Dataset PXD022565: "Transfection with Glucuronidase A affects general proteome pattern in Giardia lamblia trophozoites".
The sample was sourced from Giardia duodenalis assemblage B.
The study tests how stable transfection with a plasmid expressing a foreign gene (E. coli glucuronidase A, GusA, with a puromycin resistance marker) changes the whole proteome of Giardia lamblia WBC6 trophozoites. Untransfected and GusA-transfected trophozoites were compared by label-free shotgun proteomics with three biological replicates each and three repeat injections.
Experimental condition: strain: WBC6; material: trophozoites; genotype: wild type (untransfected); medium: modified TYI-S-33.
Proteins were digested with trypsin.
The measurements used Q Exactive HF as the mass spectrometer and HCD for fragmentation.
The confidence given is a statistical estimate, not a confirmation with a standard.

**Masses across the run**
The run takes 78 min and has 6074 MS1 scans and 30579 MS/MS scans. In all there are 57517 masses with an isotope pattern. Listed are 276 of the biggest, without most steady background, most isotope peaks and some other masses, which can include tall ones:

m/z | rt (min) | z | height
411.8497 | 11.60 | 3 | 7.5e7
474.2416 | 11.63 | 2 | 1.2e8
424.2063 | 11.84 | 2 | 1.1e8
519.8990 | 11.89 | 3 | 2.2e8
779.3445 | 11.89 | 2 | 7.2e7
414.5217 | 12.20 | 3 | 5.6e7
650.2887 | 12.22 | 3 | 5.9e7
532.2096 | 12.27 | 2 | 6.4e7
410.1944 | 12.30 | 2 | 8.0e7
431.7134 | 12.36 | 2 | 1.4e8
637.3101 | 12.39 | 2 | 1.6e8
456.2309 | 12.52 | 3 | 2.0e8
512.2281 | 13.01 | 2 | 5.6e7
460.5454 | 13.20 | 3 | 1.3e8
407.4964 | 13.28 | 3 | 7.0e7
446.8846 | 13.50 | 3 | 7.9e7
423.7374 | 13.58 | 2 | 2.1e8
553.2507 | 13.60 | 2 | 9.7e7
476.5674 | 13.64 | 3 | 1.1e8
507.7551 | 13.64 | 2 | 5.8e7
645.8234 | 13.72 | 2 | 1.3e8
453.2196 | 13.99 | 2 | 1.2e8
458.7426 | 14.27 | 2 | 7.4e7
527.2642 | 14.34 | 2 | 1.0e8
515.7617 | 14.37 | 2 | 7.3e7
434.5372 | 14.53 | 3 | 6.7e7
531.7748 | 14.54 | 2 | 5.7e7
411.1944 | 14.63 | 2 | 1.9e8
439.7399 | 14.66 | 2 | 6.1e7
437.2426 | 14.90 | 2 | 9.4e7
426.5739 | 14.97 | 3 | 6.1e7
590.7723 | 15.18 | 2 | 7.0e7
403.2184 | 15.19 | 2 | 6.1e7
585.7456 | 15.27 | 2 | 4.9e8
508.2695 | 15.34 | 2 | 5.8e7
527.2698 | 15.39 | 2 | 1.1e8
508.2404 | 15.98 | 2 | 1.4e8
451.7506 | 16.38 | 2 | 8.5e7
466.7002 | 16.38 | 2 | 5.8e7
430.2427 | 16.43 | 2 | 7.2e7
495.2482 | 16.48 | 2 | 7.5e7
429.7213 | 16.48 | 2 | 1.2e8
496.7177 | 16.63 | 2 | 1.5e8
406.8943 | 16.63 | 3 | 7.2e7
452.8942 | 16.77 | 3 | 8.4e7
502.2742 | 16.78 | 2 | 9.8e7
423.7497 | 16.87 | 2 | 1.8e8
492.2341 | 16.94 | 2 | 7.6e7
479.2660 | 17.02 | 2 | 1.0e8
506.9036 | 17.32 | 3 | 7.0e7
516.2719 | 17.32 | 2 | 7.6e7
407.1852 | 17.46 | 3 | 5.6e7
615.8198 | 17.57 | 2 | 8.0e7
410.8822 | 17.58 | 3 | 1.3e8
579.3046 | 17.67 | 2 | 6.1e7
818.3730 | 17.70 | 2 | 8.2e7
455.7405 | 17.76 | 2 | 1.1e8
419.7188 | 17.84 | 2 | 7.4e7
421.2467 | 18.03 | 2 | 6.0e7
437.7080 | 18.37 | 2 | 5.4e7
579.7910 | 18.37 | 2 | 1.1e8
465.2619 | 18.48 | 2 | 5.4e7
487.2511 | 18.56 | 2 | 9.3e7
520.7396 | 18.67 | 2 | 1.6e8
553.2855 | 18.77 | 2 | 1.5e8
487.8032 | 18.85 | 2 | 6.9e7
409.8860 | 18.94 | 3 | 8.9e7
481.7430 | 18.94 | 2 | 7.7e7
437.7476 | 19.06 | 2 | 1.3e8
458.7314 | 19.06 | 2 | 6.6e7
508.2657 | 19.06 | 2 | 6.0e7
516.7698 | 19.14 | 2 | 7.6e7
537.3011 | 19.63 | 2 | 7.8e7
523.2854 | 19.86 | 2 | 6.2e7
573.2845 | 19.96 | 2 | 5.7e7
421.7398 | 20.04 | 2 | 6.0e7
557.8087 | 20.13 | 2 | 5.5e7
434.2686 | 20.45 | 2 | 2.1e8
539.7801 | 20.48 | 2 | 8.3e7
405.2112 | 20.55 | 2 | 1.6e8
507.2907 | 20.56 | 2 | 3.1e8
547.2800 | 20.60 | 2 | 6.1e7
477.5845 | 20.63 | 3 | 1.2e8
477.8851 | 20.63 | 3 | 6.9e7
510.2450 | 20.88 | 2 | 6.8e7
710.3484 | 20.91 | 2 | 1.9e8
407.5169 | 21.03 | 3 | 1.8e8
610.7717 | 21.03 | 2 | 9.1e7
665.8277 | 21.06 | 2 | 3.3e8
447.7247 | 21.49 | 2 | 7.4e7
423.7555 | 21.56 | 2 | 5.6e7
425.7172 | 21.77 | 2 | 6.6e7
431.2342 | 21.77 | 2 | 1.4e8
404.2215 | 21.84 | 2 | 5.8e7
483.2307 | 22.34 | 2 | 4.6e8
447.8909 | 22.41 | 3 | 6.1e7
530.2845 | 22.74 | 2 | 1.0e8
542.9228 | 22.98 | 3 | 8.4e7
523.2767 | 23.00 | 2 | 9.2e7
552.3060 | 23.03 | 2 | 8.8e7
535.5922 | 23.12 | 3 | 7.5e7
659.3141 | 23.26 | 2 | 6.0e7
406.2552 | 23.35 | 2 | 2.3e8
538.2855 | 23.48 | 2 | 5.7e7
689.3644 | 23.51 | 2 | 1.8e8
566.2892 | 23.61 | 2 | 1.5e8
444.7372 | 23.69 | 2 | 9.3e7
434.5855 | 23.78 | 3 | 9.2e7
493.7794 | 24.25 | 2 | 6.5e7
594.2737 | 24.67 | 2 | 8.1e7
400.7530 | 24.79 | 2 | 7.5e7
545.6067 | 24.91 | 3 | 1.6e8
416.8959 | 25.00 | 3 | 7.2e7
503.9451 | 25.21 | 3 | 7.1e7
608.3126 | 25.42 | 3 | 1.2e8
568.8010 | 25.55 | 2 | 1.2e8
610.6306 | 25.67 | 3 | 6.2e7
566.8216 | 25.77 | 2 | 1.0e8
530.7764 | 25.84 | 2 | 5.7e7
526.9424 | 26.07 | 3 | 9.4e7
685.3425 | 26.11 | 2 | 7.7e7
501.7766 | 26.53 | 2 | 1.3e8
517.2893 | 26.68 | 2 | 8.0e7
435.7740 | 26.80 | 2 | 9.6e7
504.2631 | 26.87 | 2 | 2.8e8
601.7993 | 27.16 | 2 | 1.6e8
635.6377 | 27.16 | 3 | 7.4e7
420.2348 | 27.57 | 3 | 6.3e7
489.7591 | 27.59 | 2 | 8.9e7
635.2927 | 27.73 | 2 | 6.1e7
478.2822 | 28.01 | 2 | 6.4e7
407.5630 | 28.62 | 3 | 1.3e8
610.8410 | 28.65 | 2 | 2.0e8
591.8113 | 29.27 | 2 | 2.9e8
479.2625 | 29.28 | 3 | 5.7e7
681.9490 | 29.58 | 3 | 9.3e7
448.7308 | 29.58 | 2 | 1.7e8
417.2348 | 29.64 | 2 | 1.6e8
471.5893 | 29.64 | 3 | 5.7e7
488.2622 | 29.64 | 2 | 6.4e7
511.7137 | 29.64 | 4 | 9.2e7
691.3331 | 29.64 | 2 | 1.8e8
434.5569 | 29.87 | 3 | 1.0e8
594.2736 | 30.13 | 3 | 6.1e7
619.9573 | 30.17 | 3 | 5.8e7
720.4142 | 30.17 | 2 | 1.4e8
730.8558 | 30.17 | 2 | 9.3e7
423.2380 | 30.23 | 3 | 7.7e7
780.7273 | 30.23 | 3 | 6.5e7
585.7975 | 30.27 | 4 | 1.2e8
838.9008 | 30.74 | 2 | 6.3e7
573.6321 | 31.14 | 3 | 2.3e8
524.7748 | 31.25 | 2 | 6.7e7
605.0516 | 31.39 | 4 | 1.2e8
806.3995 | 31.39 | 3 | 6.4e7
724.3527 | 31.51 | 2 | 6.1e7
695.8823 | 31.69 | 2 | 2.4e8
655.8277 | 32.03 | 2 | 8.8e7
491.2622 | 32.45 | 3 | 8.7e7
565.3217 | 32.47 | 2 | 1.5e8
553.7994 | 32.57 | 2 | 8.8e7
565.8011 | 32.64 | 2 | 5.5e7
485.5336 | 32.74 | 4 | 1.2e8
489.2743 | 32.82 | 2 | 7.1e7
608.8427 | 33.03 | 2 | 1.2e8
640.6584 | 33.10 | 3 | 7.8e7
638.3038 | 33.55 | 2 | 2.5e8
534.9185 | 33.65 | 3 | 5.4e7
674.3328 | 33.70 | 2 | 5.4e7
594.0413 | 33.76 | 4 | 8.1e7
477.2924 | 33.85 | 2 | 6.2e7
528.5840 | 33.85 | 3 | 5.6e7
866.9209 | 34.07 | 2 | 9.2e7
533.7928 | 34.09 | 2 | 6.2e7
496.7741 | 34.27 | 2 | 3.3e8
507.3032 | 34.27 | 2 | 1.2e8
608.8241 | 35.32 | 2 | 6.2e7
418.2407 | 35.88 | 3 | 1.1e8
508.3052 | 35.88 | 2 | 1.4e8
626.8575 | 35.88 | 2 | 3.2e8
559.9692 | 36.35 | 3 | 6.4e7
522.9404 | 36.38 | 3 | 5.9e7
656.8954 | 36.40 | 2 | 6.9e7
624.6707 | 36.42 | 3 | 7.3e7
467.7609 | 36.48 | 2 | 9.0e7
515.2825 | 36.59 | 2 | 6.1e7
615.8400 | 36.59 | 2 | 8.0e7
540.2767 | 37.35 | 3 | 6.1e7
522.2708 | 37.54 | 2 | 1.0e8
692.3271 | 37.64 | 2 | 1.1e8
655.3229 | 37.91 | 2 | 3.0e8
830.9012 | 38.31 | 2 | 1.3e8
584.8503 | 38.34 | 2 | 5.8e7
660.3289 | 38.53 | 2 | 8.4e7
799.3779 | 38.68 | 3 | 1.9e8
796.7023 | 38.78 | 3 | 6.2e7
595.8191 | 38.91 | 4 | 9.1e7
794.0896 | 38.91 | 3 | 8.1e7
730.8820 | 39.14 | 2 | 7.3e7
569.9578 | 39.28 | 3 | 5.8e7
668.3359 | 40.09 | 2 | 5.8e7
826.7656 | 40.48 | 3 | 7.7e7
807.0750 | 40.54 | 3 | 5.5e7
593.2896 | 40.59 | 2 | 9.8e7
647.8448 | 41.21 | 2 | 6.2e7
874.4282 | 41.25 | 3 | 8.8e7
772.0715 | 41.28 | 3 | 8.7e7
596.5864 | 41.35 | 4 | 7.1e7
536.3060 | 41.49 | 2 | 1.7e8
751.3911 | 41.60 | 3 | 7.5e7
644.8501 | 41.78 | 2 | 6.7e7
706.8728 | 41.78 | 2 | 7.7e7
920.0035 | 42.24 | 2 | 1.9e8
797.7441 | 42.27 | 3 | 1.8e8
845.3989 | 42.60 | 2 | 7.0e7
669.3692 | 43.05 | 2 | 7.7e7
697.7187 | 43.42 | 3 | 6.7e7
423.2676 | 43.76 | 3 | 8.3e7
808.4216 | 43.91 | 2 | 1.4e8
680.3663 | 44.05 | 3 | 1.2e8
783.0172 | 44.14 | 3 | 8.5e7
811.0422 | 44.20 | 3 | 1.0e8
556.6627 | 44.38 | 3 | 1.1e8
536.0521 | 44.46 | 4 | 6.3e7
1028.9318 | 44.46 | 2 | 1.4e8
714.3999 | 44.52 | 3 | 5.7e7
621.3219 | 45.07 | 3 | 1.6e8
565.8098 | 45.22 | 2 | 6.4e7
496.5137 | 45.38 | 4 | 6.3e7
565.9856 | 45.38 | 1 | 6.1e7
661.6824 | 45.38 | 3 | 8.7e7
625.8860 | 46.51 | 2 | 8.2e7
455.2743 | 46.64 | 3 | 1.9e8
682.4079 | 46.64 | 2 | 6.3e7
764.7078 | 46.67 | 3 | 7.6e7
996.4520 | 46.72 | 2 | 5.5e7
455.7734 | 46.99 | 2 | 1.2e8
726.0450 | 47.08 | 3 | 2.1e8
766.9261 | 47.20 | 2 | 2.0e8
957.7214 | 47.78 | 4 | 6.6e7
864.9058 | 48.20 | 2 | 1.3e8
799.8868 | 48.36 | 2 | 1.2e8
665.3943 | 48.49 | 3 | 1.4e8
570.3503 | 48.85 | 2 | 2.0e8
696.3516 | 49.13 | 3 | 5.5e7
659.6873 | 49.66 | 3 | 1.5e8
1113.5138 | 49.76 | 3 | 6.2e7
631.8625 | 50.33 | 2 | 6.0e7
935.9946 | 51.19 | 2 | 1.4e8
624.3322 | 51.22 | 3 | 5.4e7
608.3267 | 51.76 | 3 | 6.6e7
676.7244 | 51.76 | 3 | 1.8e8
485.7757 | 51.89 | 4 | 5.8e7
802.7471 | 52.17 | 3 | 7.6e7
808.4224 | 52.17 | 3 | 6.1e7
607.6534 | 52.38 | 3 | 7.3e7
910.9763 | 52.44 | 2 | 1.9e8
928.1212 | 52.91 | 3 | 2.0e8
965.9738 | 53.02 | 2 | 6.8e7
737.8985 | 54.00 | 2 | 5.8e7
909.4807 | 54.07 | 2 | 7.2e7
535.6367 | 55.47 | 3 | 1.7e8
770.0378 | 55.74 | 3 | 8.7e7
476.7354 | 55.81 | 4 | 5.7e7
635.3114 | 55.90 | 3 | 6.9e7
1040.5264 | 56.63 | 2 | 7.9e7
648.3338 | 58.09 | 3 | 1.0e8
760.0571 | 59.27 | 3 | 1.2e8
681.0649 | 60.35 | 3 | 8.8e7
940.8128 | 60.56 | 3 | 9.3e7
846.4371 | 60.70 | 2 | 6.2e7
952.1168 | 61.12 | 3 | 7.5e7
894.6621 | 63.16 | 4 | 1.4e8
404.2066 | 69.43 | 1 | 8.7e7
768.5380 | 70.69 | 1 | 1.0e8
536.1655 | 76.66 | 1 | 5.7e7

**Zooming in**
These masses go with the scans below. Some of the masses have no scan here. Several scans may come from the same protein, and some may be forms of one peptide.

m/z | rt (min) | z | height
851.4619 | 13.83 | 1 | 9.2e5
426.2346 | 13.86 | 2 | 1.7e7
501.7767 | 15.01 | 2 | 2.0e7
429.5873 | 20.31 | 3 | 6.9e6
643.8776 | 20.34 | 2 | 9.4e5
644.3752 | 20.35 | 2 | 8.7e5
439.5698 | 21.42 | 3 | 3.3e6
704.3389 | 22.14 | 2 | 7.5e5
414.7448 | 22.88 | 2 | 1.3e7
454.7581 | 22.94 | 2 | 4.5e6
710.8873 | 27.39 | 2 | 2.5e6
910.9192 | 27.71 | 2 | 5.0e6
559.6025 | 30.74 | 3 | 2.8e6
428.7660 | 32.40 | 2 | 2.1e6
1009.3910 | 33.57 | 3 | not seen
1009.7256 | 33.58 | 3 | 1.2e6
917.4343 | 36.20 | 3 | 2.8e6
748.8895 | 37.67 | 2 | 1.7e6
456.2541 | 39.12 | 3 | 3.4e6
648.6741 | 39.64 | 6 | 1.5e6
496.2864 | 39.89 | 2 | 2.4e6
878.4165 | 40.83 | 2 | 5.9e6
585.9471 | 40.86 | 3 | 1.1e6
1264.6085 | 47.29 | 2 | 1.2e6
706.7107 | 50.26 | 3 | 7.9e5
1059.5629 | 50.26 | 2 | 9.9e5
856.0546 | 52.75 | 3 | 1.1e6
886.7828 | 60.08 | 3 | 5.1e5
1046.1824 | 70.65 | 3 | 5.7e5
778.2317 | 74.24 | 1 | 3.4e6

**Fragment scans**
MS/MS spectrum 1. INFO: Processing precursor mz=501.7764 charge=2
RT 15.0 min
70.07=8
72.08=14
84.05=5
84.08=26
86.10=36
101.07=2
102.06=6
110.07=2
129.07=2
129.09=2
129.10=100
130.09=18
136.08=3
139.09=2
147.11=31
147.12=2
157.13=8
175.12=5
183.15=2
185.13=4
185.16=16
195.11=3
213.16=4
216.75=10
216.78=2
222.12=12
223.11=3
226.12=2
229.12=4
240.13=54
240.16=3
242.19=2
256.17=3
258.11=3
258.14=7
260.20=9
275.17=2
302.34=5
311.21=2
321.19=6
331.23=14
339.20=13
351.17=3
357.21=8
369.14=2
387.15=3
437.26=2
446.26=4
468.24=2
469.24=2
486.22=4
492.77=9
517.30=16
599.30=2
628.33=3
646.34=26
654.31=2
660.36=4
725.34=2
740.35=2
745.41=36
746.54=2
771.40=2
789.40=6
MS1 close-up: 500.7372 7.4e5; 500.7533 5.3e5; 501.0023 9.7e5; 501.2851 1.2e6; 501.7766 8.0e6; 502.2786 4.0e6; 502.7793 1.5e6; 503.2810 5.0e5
Top hit: EKVEADALK
Match probability: 99%
Interpreted peaks:
- 72.08: imm V
- 84.05: imm E-H2O
- 84.08: imm K-NH3
- 86.10: imm L/I
- 102.06: a1
- 129.10: y1-H2O
- 130.09: y1-NH3
- 147.11: y1
- 157.13: int. AL-CO
- 185.13: int. AL
- 229.12: int. VE
- 240.13: b2-H2O
- 242.19: y2-H2O
- 258.14: b2
- 260.20: y2
- 331.23: y3
- 339.20: b3-H2O
- 357.21: b3
- 387.15: int. EADA
- 437.26: y8 2+
- 446.26: y4
- 468.24: b4-H2O
- 492.77: precursor-H2O 2+
- 517.30: y5
- 628.33: y6-H2O
- 646.34: y6
- 654.31: b6-H2O
- 725.34: b7-H2O
- 745.41: y7

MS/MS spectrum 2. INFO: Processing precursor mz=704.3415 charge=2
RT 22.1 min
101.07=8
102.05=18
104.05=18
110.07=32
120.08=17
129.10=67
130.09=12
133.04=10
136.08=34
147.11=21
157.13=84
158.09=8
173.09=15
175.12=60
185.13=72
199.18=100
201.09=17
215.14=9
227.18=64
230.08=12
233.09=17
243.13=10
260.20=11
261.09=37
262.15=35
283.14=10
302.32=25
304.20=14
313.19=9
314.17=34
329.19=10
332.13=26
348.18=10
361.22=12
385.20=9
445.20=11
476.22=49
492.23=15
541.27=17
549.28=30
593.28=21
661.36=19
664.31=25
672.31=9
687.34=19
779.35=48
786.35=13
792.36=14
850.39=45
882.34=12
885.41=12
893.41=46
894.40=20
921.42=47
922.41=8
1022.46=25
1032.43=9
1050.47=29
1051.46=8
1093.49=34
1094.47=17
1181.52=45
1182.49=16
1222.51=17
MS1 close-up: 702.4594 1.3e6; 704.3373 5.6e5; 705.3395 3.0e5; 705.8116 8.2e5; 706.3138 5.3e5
Top hit: LIMEAAGETGSSNK
Match probability: 99%
Interpreted peaks:
- 102.05: imm E
- 104.05: imm M
- 129.10: y1-H2O
- 130.09: y1-NH3
- 147.11: y1
- 199.18: a2
- 227.18: b2
- 332.13: int. MEA
- 348.18: y3
- 492.23: y5
- 593.28: y6
- 779.35: y8
- 850.39: y9
- 921.42: y10
- 1050.47: y11
- 1181.52: y12

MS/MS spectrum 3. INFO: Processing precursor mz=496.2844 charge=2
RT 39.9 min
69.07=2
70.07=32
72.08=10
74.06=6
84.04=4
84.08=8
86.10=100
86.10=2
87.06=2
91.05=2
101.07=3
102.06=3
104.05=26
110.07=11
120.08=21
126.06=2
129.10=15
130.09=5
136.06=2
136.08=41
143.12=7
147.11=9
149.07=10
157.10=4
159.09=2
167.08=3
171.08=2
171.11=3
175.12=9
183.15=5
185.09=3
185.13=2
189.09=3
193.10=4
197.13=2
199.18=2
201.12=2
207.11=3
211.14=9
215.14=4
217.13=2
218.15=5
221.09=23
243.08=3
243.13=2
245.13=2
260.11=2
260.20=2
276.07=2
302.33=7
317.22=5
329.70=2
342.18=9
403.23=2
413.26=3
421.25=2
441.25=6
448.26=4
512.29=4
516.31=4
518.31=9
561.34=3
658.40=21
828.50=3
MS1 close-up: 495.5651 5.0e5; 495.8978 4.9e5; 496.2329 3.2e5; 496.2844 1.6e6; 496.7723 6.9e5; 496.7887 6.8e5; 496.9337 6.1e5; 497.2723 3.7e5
Top hit: YGLPLMVAK
Match probability: 99%
Protein: Mitotic spindle checkpoint protein MAD2 (QR46_3417, A0A132NRC3)
Interpreted peaks:
- 70.07: imm P
- 72.08: imm V
- 84.08: imm K-NH3
- 86.10: imm L/I
- 104.05: imm M
- 129.10: y1-H2O
- 130.09: y1-NH3
- 136.08: imm Y
- 143.12: int. GL-CO
- 147.11: y1
- 171.11: int. GL
- 183.15: int. LP-CO
- 193.10: a2
- 201.12: y2-NH3
- 211.14: int. LP
- 217.13: int. LM-CO
- 218.15: y2
- 221.09: b2
- 245.13: int. LM
- 317.22: y3
- 329.70: y6 2+
- 342.18: int. PLM
- 441.25: int. PLMV
- 448.26: y4
- 512.29: int. PLMVA
- 561.34: y5
- 658.40: y6
- 828.50: y8

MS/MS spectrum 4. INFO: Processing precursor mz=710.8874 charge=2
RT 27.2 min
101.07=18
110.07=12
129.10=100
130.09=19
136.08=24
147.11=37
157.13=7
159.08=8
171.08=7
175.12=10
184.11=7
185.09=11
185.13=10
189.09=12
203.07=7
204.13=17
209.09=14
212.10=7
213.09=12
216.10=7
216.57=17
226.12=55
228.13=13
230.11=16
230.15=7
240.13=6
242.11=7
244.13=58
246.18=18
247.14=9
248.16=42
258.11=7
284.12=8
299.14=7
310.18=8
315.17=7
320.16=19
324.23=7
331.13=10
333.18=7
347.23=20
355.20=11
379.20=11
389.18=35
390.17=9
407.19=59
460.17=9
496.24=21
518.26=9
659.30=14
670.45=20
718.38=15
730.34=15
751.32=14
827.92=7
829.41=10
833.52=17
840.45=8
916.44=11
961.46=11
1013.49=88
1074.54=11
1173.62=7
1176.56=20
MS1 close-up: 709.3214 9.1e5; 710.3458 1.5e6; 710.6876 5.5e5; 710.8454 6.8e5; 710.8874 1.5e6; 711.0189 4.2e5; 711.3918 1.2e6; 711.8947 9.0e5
Top hit: SDQEKYPLIVTK
Match probability: 99%
Interpreted peaks:
- 101.07: imm Q
- 129.10: y1-H2O
- 130.09: y1-NH3
- 136.08: imm Y
- 147.11: y1
- 203.07: b2
- 230.15: y2-H2O
- 248.16: y2
- 324.23: int. PLI
- 331.13: b3
- 347.23: y3
- 460.17: b4
- 518.26: int. EKYP
- 670.45: y6
- 751.32: b6
- 833.52: y7
- 961.46: b8
- 1074.54: b9
- 1173.62: b10
Probably mixed in: DKYPSVAYYEGK [z=2] - y2 204.13, b2 244.13, y3 333.18, b3 407.19, y4 496.24, y5 659.30, y6 730.34, y7 829.41, y8 916.44, y9 1013.49, y10 1176.56

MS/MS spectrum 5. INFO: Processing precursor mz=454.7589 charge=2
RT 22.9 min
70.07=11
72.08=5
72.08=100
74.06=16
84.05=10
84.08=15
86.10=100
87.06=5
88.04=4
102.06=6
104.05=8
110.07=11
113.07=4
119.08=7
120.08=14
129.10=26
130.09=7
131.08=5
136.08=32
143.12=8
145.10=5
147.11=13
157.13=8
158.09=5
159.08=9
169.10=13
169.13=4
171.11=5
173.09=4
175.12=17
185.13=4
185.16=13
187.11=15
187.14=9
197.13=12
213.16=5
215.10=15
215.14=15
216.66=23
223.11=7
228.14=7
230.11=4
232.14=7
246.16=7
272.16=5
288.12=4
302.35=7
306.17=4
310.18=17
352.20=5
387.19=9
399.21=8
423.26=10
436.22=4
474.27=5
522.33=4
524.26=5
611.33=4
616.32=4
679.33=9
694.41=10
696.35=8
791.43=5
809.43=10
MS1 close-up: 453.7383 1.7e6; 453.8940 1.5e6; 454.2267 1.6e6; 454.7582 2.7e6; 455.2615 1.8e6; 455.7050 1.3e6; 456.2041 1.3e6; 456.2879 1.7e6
Top hit: VDTAVIYK
Match probability: 99%
Protein: Mitotic spindle checkpoint protein MAD2 (QR46_3417, A0A132NRC3)
Interpreted peaks:
- 72.08: imm V
- 74.06: imm T
- 84.08: imm K-NH3
- 86.10: imm L/I
- 88.04: imm D
- 129.10: y1-H2O
- 130.09: y1-NH3
- 136.08: imm Y
- 143.12: int. AV-CO
- 145.10: int. TA-CO
- 147.11: y1
- 171.11: int. AV
- 173.09: int. TA
- 185.16: int. VI-CO
- 187.11: a2
- 213.16: int. VI
- 215.10: b2
- 272.16: int. TAV
- 288.12: int. DTA
- 310.18: y2
- 387.19: b4
- 423.26: y3
- 522.33: y4
- 694.41: y6
- 791.43: y7-H2O
- 809.43: y7

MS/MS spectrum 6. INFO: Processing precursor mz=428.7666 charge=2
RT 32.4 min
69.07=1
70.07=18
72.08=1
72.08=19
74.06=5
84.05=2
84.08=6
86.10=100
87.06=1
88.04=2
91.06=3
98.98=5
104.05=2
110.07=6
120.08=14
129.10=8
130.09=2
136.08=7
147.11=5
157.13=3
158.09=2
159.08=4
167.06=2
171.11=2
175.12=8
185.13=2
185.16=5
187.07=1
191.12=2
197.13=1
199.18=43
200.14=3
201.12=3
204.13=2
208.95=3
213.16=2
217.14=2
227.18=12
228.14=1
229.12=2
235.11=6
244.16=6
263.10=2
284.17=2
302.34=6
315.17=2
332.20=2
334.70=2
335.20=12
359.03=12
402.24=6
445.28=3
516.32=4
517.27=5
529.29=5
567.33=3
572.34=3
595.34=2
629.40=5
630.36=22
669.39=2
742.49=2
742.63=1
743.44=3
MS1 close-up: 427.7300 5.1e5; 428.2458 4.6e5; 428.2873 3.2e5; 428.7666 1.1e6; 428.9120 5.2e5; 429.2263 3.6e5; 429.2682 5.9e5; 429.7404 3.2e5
Top hit: LILDNIR
Match probability: 99%
Protein: Uncharacterized protein (QR46_1109, A0A132NXU6)
Interpreted peaks:
- 86.10: imm L/I
- 87.06: imm N
- 88.04: imm D
- 158.09: y1-NH3
- 175.12: y1
- 199.18: a2
- 200.14: int. NI-CO
- 201.12: int. LD-CO
- 227.18: b2
- 228.14: int. NI
- 229.12: int. LD
- 402.24: y3
- 517.27: y4
- 630.36: y5
- 743.44: y6

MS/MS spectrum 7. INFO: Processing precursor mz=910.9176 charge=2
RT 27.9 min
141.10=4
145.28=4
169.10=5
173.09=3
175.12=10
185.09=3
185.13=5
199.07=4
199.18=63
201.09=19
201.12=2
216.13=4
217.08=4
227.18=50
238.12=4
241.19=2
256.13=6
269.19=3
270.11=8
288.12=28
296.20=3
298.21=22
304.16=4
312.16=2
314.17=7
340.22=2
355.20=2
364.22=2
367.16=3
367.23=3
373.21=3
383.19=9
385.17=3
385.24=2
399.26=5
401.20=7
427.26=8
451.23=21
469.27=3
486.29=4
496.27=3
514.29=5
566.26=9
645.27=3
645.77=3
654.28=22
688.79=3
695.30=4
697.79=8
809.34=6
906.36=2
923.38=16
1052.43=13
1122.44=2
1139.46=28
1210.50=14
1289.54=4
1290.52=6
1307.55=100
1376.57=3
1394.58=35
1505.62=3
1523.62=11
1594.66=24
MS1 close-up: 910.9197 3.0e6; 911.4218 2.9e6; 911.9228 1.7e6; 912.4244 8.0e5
Top hit: LIAESPASENNEDFER
Match probability: 99%
Interpreted peaks:
- 141.10: int. PA-CO
- 169.10: int. PA
- 173.09: int. AE-CO
- 175.12: y1
- 185.09: int. SP
- 185.13: int. IA
- 199.07: int. ES-H2O
- 199.18: a2
- 201.09: int. AE
- 217.08: int. ES
- 227.18: b2
- 238.12: int. SPA-H2O
- 256.13: int. SPA
- 270.11: int. AES-H2O
- 288.12: int. AES
- 298.21: b3
- 304.16: y2
- 314.17: int. IAE
- 385.17: int. AESP
- 399.26: a4
- 401.20: int. IAES
- 427.26: b4
- 451.23: y3
- 486.29: a5
- 496.27: b5-H2O
- 514.29: b5
- 566.26: y4
- 645.27: y11-H2O 2+
- 645.77: y11-NH3 2+
- 654.28: y11 2+
- 688.79: y12-H2O 2+
- 695.30: y5
- 697.79: y12 2+
- 809.34: y6
- 906.36: y7-NH3
- 923.38: y7
- 1052.43: y8
- 1122.44: y9-NH3
- 1139.46: y9
- 1210.50: y10
- 1289.54: y11-H2O
- 1290.52: y11-NH3
- 1307.55: y11
- 1376.57: y12-H2O
- 1394.58: y12
- 1505.62: y13-H2O
- 1523.62: y13
- 1594.66: y14

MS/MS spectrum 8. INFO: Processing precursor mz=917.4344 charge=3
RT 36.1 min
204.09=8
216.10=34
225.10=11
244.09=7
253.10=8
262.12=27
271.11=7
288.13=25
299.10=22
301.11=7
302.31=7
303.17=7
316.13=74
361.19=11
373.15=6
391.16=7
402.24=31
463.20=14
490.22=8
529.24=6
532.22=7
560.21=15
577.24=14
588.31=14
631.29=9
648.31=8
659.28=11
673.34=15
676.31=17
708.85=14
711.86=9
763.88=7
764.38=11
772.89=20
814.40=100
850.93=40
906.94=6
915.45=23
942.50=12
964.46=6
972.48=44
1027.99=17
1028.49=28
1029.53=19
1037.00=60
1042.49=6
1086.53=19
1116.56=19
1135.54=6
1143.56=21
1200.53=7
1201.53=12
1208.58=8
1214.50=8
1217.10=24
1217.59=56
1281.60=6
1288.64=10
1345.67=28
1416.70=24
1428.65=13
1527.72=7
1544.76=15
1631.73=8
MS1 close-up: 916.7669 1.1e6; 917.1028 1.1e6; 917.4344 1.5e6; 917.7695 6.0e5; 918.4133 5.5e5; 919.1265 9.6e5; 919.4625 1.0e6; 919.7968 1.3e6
Top hit: WEFNVENEGVQAGATSSKPEADVQR selected as M+2
Match probability: 99%
Protein: Mitotic spindle checkpoint protein MAD2 (QR46_3417, A0A132NRC3)
Interpreted peaks:
- 244.09: int. EN
- 262.12: int. FN
- 288.13: a2
- 301.11: int. NEG
- 303.17: y2
- 316.13: b2
- 361.19: int. FNV
- 373.15: int. EFN-H2O
- 391.16: int. EFN
- 402.24: y3
- 463.20: b3
- 560.21: b4-NH3
- 577.24: b4
- 588.31: y5
- 648.31: a5
- 659.28: b5-NH3
- 673.34: y13 2+
- 676.31: b5
- 708.85: y14 2+
- 763.88: y15-H2O 2+
- 764.38: y15-NH3 2+
- 772.89: y15 2+
- 814.40: y7
- 850.93: y17 2+
- 906.94: y18-NH3 2+
- 915.45: y18 2+
- 942.50: y8
- 972.48: y19 2+
- 1027.99: y20-H2O 2+
- 1028.49: y20-NH3 2+
- 1029.53: y9
- 1037.00: y20 2+
- 1086.53: y21 2+
- 1116.56: y10
- 1143.56: y22 2+
- 1208.58: y23-NH3 2+
- 1217.10: y23 2+
- 1217.59: y11
- 1281.60: y24 2+
- 1288.64: y12
- 1345.67: y13
- 1416.70: y14
- 1527.72: y15-NH3
- 1544.76: y15

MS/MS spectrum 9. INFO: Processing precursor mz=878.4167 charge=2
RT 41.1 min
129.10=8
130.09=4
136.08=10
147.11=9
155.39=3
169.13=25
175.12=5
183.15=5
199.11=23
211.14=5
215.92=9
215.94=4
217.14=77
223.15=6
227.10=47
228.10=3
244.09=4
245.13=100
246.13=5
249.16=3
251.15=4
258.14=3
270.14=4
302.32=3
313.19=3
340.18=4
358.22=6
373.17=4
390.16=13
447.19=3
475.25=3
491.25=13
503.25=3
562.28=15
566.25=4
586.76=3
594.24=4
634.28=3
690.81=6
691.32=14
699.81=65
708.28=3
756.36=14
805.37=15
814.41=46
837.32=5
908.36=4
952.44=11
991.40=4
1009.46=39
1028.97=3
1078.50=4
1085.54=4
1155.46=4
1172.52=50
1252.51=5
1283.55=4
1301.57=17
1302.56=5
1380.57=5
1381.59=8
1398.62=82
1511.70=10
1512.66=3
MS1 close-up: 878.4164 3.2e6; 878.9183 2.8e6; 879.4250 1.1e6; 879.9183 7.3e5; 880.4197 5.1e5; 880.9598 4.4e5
Top hit: IMLPEYGFNEATNEK
Match probability: 99%
Interpreted peaks:
- 129.10: y1-H2O
- 130.09: y1-NH3
- 136.08: imm Y
- 147.11: y1
- 183.15: int. LP-CO
- 199.11: int. PE-CO
- 211.14: int. LP
- 217.14: a2
- 227.10: int. PE
- 244.09: int. NE
- 245.13: b2
- 258.14: y2-H2O
- 340.18: int. LPE
- 358.22: b3
- 373.17: y3-NH3
- 447.19: int. PEYG
- 491.25: y4
- 503.25: int. LPEY
- 562.28: y5
- 690.81: y12-H2O 2+
- 691.32: y6
- 699.81: y12 2+
- 756.36: y13 2+
- 805.37: y7
- 952.44: y8
- 1009.46: y9
- 1172.52: y10
- 1283.55: y11-H2O
- 1301.57: y11
- 1381.59: y12-NH3
- 1398.62: y12
- 1511.70: y13

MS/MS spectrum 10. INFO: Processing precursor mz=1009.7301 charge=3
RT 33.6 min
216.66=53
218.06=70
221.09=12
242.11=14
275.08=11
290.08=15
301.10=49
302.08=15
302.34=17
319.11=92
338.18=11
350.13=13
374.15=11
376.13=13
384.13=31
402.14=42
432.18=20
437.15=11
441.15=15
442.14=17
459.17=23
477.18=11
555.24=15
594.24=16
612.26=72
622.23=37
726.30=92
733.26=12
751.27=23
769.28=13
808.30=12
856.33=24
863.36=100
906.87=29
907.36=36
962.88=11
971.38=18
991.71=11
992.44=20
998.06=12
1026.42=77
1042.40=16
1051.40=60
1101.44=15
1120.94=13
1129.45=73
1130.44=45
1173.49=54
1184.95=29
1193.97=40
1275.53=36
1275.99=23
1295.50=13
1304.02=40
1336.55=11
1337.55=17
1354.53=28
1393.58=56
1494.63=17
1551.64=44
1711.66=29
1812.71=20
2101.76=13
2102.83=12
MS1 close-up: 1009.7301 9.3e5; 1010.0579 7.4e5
Top hit: C[Carbamidomethyl]GTTGYEGVC[Carbamidomethyl]ETC[Carbamidomethyl]GTGYFYHNGGC[Carbamidomethyl]YR selected as M+1
Match probability: 99%
Interpreted peaks:
- 218.06: b2
- 221.09: int. GY
- 275.08: int. GGC[Carbamidomethyl]
- 290.08: int. C[Carbamidomethyl]E
- 301.10: b3-H2O
- 319.11: b3
- 338.18: y2
- 350.13: int. GYE
- 376.13: int. C[Carbamidomethyl]GTG
- 402.14: b4-H2O
- 432.18: y7 2+
- 459.17: b5-H2O
- 477.18: b5
- 555.24: y4
- 612.26: y5
- 622.23: b6-H2O
- 726.30: y6
- 751.27: b7-H2O
- 769.28: b7
- 808.30: b8-H2O
- 856.33: y14 2+
- 863.36: y7
- 906.87: y15 2+
- 907.36: b9-H2O
- 962.88: y16-NH3 2+
- 971.38: y16 2+
- 1026.42: y8
- 1042.40: y17-H2O 2+
- 1051.40: y17 2+
- 1120.94: y19-NH3 2+
- 1129.45: y19 2+
- 1173.49: y9
- 1184.95: y20-H2O 2+
- 1193.97: y20 2+
- 1295.50: y22-NH3 2+
- 1304.02: y22 2+
- 1336.55: y10
- 1337.55: y10 iso1
- 1354.53: y23 2+
- 1393.58: y11
- 1494.63: y12
- 1551.64: y13
- 1711.66: y14
- 1812.71: y15
- 2101.76: y17

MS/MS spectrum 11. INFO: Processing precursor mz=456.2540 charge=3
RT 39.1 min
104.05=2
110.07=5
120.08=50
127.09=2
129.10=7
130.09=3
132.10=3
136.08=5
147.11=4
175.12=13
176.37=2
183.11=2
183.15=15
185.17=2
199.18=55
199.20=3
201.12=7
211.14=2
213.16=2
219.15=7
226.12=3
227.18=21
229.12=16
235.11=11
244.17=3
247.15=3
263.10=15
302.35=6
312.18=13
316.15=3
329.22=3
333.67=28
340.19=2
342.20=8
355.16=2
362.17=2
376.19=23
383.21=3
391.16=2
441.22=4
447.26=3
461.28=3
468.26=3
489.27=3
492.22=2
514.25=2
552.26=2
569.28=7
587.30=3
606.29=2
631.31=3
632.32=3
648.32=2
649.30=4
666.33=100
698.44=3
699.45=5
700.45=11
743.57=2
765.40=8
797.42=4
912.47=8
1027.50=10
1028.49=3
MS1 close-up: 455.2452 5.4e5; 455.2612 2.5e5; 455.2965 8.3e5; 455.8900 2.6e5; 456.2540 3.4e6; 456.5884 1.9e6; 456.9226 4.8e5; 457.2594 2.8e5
Top hit: ILIDFVPQEHR
Match probability: 99%
Interpreted peaks:
- 110.07: imm H
- 120.08: imm F
- 175.12: y1
- 199.18: a2
- 201.12: int. ID-CO
- 219.15: int. FV-CO
- 226.12: int. PQ
- 227.18: b2
- 229.12: int. ID
- 235.11: int. DF-CO
- 247.15: int. FV
- 263.10: int. DF
- 312.18: y2
- 333.67: y5 2+
- 342.20: int. LID
- 355.16: int. PQE
- 362.17: int. DFV
- 376.19: int. IDF
- 383.21: y6 2+
- 441.22: y3
- 489.27: int. LIDF
- 514.25: y8 2+
- 569.28: y4
- 648.32: y5-H2O
- 649.30: y5-NH3
- 666.33: y5
- 765.40: y6
- 912.47: y7
- 1027.50: y8

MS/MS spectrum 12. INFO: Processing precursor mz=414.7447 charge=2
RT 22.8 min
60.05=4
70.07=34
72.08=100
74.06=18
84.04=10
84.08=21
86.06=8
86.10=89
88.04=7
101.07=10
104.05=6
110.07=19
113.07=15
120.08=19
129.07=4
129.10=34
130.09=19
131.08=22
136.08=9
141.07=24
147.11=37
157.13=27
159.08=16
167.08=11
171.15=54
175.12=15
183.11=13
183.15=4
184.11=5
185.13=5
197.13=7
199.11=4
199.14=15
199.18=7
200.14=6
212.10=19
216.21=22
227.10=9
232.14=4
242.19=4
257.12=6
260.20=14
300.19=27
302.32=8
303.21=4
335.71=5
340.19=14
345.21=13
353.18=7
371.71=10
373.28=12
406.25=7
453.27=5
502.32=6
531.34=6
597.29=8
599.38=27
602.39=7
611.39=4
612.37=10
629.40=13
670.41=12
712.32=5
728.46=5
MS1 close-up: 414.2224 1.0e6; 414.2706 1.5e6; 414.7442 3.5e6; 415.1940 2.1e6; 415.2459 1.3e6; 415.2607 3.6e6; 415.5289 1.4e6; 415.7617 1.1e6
Top hit: GTAPELLK
Match probability: 99%
Interpreted peaks:
- 70.07: imm P
- 74.06: imm T
- 84.04: imm E-H2O
- 84.08: imm K-NH3
- 86.10: imm L/I
- 129.10: y1-H2O
- 130.09: y1-NH3
- 131.08: a2
- 141.07: b2-H2O
- 147.11: y1
- 159.08: b2
- 212.10: b3-H2O
- 242.19: y2-H2O
- 260.20: y2
- 300.19: y5 2+
- 335.71: y6 2+
- 340.19: int. PEL
- 373.28: y3
- 453.27: int. PELL
- 502.32: y4
- 599.38: y5
- 670.41: y6

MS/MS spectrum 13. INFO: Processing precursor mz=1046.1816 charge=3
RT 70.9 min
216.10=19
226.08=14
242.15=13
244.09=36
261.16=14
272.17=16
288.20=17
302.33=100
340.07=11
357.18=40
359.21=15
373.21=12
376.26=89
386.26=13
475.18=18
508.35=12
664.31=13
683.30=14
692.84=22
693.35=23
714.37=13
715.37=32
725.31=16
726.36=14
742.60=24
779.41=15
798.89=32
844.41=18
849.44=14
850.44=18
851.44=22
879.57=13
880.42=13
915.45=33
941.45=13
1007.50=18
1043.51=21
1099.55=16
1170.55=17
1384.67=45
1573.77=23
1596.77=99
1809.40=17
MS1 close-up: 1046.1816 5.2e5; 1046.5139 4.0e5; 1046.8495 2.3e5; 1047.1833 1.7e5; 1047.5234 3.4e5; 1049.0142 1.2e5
Top hit: SVSIMEAFAAYVASLPDPLMQAEGGLESPR
Match probability: 90%
Interpreted peaks:
- 226.08: int. EGG-H2O
- 244.09: int. EGG
- 272.17: y2
- 357.18: int. EGGL
- 359.21: y3
- 692.84: y13 2+
- 715.37: y7
- 798.89: y15 2+
- 844.41: y8
- 915.45: y9
- 1007.50: b10
- 1043.51: y10
- 1170.55: b11
- 1384.67: y13
- 1596.77: y15

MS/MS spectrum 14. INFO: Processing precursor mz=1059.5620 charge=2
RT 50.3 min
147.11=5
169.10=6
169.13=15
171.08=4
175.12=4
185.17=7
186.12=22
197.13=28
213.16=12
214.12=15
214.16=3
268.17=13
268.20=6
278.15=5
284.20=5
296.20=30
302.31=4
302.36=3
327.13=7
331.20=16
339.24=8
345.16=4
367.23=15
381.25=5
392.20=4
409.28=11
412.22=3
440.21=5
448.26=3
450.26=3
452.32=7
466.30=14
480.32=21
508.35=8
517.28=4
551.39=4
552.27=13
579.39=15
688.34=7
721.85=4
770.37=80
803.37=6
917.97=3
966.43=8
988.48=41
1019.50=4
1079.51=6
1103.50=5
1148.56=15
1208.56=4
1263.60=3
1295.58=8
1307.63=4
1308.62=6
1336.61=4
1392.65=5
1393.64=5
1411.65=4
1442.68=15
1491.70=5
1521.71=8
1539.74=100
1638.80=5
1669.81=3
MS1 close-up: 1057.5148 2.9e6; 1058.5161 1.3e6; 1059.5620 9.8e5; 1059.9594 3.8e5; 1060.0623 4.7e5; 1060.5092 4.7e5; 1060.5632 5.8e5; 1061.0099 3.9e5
Top hit: IVAPVVPPELDPEQIEGMGK
Match probability: 99%
Interpreted peaks:
- 147.11: y1
- 169.10: int. AP
- 169.13: int. PV-CO
- 185.17: a2
- 186.12: y2-H2O
- 197.13: int. PV
- 213.16: b2
- 268.17: int. VAP
- 284.20: b3
- 296.20: int. PVV
- 367.23: int. VAPV
- 381.25: b4
- 392.20: y4
- 452.32: a5
- 480.32: b5
- 551.39: a6
- 552.27: int. PPELD
- 579.39: b6
- 721.85: y13 2+
- 770.37: y14 2+
- 917.97: y17 2+
- 988.48: y9
- 1103.50: y10
- 1442.68: y13
- 1521.71: y14-H2O
- 1539.74: y14
- 1638.80: y15
Probably mixed in: NVMDDTFSELYDGNWPSK [z=2] - b2 214.12, y3 331.20, b3 345.16, y4 517.28, y6 688.34, y7 803.37, y8 966.43, y9 1079.51, y10 1208.56, y11 1295.58

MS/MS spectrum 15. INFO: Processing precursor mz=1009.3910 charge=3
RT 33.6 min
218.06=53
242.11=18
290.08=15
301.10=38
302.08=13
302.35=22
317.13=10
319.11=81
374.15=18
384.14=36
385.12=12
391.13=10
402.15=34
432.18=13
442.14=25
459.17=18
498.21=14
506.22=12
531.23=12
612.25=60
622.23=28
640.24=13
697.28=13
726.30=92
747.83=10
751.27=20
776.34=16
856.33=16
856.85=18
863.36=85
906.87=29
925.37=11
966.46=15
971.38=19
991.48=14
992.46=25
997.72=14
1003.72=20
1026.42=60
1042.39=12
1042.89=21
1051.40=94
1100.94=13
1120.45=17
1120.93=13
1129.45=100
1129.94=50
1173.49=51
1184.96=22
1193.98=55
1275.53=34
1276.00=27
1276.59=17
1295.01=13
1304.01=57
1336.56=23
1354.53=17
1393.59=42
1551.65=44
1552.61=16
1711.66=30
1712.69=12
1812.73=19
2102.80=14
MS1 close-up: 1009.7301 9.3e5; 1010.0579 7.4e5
Top hit: C[Carbamidomethyl]GTTGYEGVC[Carbamidomethyl]ETC[Carbamidomethyl]GTGYFYHNGGC[Carbamidomethyl]YR
Match probability: 99%
Interpreted peaks:
- 218.06: b2
- 290.08: int. C[Carbamidomethyl]E
- 301.10: b3-H2O
- 319.11: b3
- 391.13: int. C[Carbamidomethyl]ET
- 402.15: b4-H2O
- 432.18: y7 2+
- 459.17: b5-H2O
- 498.21: y3
- 612.25: y5
- 622.23: b6-H2O
- 640.24: b6
- 697.28: y11 2+
- 726.30: y6
- 747.83: y12 2+
- 751.27: b7-H2O
- 776.34: y13 2+
- 856.33: y14 2+
- 863.36: y7
- 906.87: y15 2+
- 925.37: b9
- 971.38: y16 2+
- 1003.72: precursor-NH3 3+
- 1026.42: y8
- 1042.39: y17-H2O 2+
- 1042.89: y17-NH3 2+
- 1051.40: y17 2+
- 1100.94: y18 2+
- 1120.45: y19-H2O 2+
- 1120.93: y19-NH3 2+
- 1129.45: y19 2+
- 1173.49: y9
- 1184.96: y20-H2O 2+
- 1193.98: y20 2+
- 1295.01: y22-H2O 2+
- 1304.01: y22 2+
- 1336.56: y10
- 1354.53: y23 2+
- 1393.59: y11
- 1551.65: y13
- 1711.66: y14
- 1812.73: y15

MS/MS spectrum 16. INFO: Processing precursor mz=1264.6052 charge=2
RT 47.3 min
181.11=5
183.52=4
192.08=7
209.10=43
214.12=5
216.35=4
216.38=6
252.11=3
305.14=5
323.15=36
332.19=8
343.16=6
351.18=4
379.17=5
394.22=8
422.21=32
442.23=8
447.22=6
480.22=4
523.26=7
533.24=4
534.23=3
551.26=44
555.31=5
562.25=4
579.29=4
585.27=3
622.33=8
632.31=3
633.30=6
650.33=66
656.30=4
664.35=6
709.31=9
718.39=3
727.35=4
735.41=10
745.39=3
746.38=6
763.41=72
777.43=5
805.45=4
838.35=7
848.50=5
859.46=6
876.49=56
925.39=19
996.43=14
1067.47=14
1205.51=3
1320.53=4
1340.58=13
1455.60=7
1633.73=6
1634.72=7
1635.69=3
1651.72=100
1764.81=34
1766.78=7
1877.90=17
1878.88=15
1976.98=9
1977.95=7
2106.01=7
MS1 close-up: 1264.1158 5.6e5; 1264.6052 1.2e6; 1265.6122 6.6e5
Top hit: AHNVEVILPVDC[Carbamidomethyl]IAASEFDDNAK selected as M+1
Match probability: 99%
Interpreted peaks:
- 181.11: a2
- 209.10: b2
- 214.12: int. NV
- 252.11: int. HN
- 305.14: b3-H2O
- 323.15: b3
- 332.19: y3
- 343.16: int. NVE
- 351.18: int. HNV
- 394.22: a4
- 422.21: b4
- 442.23: int. NVEV
- 447.22: y4
- 480.22: int. HNVE
- 523.26: a5
- 533.24: b5-H2O
- 534.23: b5-NH3
- 551.26: b5
- 562.25: y5
- 585.27: int. PVDC[Carbamidomethyl]I
- 622.33: a6
- 632.31: b6-H2O
- 633.30: b6-NH3
- 650.33: b6
- 656.30: int. PVDC[Carbamidomethyl]IA
- 709.31: y6
- 735.41: a7
- 746.38: b7-NH3
- 763.41: b7
- 838.35: y7
- 848.50: a8
- 859.46: b8-NH3
- 876.49: b8
- 925.39: y8
- 996.43: y9
- 1067.47: y10
- 1340.58: y12
- 1455.60: y13
- 1633.73: y15-H2O
- 1634.72: y15-H2O iso1
- 1651.72: y15
- 1764.81: y16
- 1877.90: y17
- 1976.98: y18
- 2106.01: y19

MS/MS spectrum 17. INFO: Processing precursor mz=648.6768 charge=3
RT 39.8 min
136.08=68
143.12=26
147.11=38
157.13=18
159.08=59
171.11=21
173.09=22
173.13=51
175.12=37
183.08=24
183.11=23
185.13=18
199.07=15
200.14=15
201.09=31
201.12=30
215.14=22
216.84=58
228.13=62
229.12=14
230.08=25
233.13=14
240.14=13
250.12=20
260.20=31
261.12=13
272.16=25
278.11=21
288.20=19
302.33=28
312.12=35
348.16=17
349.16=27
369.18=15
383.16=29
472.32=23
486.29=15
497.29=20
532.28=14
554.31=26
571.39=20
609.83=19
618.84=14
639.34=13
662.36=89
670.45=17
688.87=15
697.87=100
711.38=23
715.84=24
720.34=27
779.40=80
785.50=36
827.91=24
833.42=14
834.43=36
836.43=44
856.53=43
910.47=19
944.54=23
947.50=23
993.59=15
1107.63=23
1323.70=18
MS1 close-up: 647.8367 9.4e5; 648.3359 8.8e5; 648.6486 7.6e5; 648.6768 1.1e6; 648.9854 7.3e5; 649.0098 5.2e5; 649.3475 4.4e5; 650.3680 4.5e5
Top hit: SALNYASEGGHADVVAILR selected as M+1
Match probability: 90%
Interpreted peaks:
- 136.08: imm Y
- 143.12: int. VA-CO
- 157.13: int. AL-CO
- 159.08: b2
- 171.11: int. VA
- 175.12: y1
- 185.13: int. AL
- 200.14: int. LN-CO
- 228.13: int. LN
- 250.12: int. NY-CO
- 272.16: b3
- 278.11: int. NY
- 288.20: y2
- 369.18: b4-NH3
- 472.32: y4
- 497.29: y9 2+
- 554.31: y11 2+
- 571.39: y5
- 609.83: y12-H2O 2+
- 618.84: y12 2+
- 662.36: y13 2+
- 670.45: y6
- 688.87: y14-H2O 2+
- 697.87: y14 2+
- 779.40: y15 2+
- 785.50: y7
- 827.91: y16-NH3 2+
- 836.43: y16 2+
- 856.53: y8
- 993.59: y9
- 1107.63: y11
- 1323.70: y13

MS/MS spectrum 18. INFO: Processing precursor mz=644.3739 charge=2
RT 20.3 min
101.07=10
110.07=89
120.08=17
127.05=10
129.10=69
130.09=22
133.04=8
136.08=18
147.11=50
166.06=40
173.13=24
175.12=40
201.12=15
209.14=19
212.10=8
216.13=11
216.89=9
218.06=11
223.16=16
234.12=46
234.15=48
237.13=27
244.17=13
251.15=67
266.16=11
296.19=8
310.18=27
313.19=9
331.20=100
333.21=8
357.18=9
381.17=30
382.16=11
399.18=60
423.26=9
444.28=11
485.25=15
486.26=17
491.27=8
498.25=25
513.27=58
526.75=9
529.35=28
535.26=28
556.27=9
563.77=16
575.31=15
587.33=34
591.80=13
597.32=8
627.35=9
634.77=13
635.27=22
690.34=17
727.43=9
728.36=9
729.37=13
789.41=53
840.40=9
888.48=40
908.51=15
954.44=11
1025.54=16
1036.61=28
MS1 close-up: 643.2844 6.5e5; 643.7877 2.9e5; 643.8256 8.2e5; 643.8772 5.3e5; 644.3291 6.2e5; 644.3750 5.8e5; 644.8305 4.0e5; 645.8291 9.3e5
Top hit: IHKVDTAVIYK selected as M+1
Match probability: 90%
Protein: Mitotic spindle checkpoint protein MAD2 (QR46_3417, A0A132NRC3)
Interpreted peaks:
- 110.07: imm H
- 129.10: y1-H2O
- 130.09: y1-NH3
- 136.08: imm Y
- 147.11: y1
- 223.16: a2
- 251.15: b2
- 310.18: y2
- 423.26: y3
- 587.33: y10 2+
- 908.51: y8
- 1036.61: y9

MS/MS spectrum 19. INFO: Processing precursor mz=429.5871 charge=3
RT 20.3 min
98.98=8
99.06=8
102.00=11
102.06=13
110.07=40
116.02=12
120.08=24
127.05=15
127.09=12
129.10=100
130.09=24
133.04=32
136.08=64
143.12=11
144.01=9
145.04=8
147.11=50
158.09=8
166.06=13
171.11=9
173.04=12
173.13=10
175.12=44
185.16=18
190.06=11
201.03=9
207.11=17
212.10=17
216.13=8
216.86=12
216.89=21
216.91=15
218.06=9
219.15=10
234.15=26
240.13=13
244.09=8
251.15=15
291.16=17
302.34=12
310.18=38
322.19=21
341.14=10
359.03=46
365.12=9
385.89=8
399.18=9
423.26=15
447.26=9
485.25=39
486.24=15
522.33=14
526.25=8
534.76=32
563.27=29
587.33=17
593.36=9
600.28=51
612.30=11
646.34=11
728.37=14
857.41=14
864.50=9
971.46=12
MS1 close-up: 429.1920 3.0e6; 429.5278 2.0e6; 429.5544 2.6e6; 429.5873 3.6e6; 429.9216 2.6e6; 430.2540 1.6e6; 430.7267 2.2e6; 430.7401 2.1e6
Against scan 5, this peptide measures about 378.24 Da heavier. Recurring here: scan 5's y1, y2, y3 and y4.
Top hit: IHKVDTAVIYK
Match probability: 99%
Protein: Mitotic spindle checkpoint protein MAD2 (QR46_3417, A0A132NRC3)
Interpreted peaks:
- 110.07: imm H
- 129.10: y1-H2O
- 130.09: y1-NH3
- 136.08: imm Y
- 147.11: y1
- 251.15: b2
- 310.18: y2
- 423.26: y3
- 522.33: y4
- 587.33: y10 2+
- 593.36: y5
- 864.50: b8
Probably mixed in: C[Carbamidomethyl]GPNEKDYFR [z=3] - y1 175.12, b2 218.06, y2 322.19, y3 485.25, y4 600.28, y5 728.37, y6 857.41, y7 971.46

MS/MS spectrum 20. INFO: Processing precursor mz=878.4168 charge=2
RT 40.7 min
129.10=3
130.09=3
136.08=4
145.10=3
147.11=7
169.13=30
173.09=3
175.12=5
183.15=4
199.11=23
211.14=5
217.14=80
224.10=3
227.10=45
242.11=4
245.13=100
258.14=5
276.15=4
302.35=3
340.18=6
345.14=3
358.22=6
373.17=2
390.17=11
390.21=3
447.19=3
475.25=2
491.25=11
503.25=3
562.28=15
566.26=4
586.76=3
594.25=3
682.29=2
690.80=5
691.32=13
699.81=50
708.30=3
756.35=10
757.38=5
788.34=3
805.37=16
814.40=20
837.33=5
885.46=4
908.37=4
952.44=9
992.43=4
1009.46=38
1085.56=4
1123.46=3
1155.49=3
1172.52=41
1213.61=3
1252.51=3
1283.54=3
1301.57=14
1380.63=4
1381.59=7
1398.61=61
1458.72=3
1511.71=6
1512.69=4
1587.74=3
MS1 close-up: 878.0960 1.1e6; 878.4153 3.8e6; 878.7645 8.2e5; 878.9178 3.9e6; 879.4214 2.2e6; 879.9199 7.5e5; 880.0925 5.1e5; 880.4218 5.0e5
The same precursor as scan 9 and at about the same time. Shared peaks include that scan's y8, y9, y10, y11, y12, y12 2+, y13 and y13 2+.
Top hit: IMLPEYGFNEATNEK
Match probability: 99%
Interpreted peaks:
- 129.10: y1-H2O
- 130.09: y1-NH3
- 136.08: imm Y
- 145.10: int. AT-CO
- 147.11: y1
- 173.09: int. AT
- 183.15: int. LP-CO
- 199.11: int. PE-CO
- 211.14: int. LP
- 217.14: a2
- 227.10: int. PE
- 245.13: b2
- 258.14: y2-H2O
- 276.15: y2
- 340.18: int. LPE
- 345.14: int. TNE
- 358.22: b3
- 373.17: y3-NH3
- 390.17: int. PEY
- 447.19: int. PEYG
- 491.25: y4
- 503.25: int. LPEY
- 562.28: y5
- 586.76: y10 2+
- 690.80: y12-H2O 2+
- 691.32: y6
- 699.81: y12 2+
- 708.30: int. PEYGFN
- 756.35: y13 2+
- 788.34: y7-NH3
- 805.37: y7
- 952.44: y8
- 992.43: y9-NH3
- 1009.46: y9
- 1155.49: y10-NH3
- 1172.52: y10
- 1283.54: y11-H2O
- 1301.57: y11
- 1381.59: y12-NH3
- 1398.61: y12
- 1511.71: y13

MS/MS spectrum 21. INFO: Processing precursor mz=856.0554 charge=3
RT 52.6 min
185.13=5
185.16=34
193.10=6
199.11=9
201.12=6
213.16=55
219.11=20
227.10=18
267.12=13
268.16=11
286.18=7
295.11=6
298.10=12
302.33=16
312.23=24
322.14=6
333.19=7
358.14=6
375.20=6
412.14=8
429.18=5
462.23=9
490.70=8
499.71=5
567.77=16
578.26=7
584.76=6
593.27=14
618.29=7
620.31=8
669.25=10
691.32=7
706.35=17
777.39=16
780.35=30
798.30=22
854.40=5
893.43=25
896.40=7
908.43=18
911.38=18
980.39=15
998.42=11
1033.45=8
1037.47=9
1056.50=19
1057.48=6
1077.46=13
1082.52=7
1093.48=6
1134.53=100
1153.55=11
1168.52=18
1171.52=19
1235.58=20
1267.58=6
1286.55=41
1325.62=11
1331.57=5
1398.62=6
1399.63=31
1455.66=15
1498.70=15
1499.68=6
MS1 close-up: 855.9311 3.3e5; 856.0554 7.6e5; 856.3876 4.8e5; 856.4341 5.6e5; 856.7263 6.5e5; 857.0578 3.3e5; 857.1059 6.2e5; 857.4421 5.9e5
Top hit: C[Carbamidomethyl]HNWAEISLGYTPEMALMEASR
Match probability: 99%
Interpreted peaks:
- 185.13: int. AL
- 199.11: int. TP
- 201.12: int. IS
- 227.10: int. PE
- 298.10: b2
- 322.14: int. GYT
- 333.19: y3
- 358.14: int. PEM
- 412.14: b3
- 429.18: int. PEMA
- 462.23: y4
- 490.70: b8-H2O 2+
- 499.71: b8 2+
- 567.77: y10 2+
- 584.76: b10 2+
- 593.27: y5
- 618.29: y11 2+
- 669.25: b5
- 706.35: y6
- 777.39: y7
- 798.30: b6
- 908.43: y8
- 911.38: b7
- 980.39: b8-H2O
- 998.42: b8
- 1037.47: y9
- 1093.48: b9-H2O
- 1134.53: y10
- 1168.52: b10
- 1235.58: y11
- 1331.57: b11
- 1455.66: y13

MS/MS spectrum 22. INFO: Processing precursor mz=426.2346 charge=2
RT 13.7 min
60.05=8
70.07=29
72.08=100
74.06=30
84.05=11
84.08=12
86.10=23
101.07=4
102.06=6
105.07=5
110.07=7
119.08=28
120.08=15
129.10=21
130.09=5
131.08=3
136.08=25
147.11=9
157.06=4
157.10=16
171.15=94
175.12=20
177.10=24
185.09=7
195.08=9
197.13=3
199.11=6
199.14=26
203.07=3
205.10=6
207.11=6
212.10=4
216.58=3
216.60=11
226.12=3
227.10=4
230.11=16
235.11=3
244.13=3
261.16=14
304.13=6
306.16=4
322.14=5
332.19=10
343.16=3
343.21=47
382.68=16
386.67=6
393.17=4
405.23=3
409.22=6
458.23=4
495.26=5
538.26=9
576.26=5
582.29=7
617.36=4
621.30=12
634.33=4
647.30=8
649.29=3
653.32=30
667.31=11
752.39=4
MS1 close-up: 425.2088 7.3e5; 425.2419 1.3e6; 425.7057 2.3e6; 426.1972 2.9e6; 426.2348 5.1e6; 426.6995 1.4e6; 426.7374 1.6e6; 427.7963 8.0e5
Top hit: VVASYANK
Match probability: 99%
Protein: C4 group specific protein (QR46_0484, A0A132NZJ4)
Interpreted peaks:
- 60.05: imm S
- 72.08: imm V
- 84.08: imm K-NH3
- 129.10: y1-H2O
- 130.09: y1-NH3
- 136.08: imm Y
- 147.11: y1
- 171.15: a2
- 199.14: b2
- 244.13: y2-NH3
- 261.16: y2
- 304.13: int. ASY-H2O
- 322.14: int. ASY
- 332.19: y3
- 393.17: int. ASYA
- 495.26: y4
- 582.29: y5
- 653.32: y6
- 752.39: y7

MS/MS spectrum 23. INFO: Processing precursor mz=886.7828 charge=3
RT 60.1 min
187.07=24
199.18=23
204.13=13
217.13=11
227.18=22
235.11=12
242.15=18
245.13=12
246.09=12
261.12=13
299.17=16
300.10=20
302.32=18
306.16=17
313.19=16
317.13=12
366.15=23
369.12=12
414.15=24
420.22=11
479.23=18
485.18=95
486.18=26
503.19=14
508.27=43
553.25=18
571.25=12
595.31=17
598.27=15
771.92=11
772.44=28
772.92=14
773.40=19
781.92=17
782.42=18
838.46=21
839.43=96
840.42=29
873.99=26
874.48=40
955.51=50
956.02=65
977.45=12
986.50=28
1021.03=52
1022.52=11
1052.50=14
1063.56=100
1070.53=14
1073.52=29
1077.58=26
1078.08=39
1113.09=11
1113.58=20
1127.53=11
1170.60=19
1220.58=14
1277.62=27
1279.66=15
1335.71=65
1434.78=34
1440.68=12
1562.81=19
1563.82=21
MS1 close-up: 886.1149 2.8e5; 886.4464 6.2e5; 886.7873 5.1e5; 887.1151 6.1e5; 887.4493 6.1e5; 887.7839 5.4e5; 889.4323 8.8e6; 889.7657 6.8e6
Top hit: unknown

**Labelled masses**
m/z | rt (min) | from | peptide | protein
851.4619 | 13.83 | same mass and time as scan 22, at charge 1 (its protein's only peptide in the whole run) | VVASYANK | C4 group specific protein (A0A132NZJ4) (rests on one peptide)
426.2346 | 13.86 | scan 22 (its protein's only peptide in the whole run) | VVASYANK | C4 group specific protein (A0A132NZJ4) (rests on one peptide)
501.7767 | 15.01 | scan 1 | EKVEADALK | -
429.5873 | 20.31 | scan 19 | IHKVDTAVIYK | Mitotic spindle checkpoint protein MAD2 (A0A132NRC3)
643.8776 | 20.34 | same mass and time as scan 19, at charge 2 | IHKVDTAVIYK | Mitotic spindle checkpoint protein MAD2 (A0A132NRC3)
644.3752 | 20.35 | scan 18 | IHKVDTAVIYK selected as M+1 | Mitotic spindle checkpoint protein MAD2 (A0A132NRC3)
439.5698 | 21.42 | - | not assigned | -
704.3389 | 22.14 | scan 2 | LIMEAAGETGSSNK | -
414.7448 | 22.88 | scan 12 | GTAPELLK | -
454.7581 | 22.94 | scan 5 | VDTAVIYK | Mitotic spindle checkpoint protein MAD2 (A0A132NRC3)
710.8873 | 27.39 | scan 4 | SDQEKYPLIVTK | -
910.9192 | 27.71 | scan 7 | LIAESPASENNEDFER | -
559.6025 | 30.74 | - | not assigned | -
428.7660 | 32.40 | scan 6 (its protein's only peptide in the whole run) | LILDNIR | Uncharacterized protein (A0A132NXU6) (rests on one peptide)
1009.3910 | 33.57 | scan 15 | C[Carbamidomethyl]GTTGYEGVC[Carbamidomethyl]ETC[Carbamidomethyl]GTGYFYHNGGC[Carbamidomethyl]YR | -
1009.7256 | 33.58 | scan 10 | C[Carbamidomethyl]GTTGYEGVC[Carbamidomethyl]ETC[Carbamidomethyl]GTGYFYHNGGC[Carbamidomethyl]YR selected as M+1 | -
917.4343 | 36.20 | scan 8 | WEFNVENEGVQAGATSSKPEADVQR selected as M+2 | Mitotic spindle checkpoint protein MAD2 (A0A132NRC3)
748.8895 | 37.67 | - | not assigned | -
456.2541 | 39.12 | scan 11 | ILIDFVPQEHR | -
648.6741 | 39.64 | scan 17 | SALNYASEGGHADVVAILR selected as M+1 | -
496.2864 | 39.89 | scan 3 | YGLPLMVAK | Mitotic spindle checkpoint protein MAD2 (A0A132NRC3)
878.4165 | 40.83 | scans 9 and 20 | IMLPEYGFNEATNEK | -
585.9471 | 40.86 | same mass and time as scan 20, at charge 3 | IMLPEYGFNEATNEK | -
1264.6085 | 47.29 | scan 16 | AHNVEVILPVDC[Carbamidomethyl]IAASEFDDNAK selected as M+1 | -
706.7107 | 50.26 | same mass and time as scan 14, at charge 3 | IVAPVVPPELDPEQIEGMGK | -
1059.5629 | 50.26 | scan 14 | IVAPVVPPELDPEQIEGMGK | -
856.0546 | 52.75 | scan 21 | C[Carbamidomethyl]HNWAEISLGYTPEMALMEASR | -
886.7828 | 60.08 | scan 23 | not assigned | -
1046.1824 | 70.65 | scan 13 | SVSIMEAFAAYVASLPDPLMQAEGGLESPR | -
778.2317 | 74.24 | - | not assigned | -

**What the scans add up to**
- Scans 3, 5, 8, 18 and 19: 4 peptides of Mitotic spindle checkpoint protein MAD2 (QR46_3417, A0A132NRC3). These scans cover residues 47-55, 98-122 and 187-197 of its 203 residues.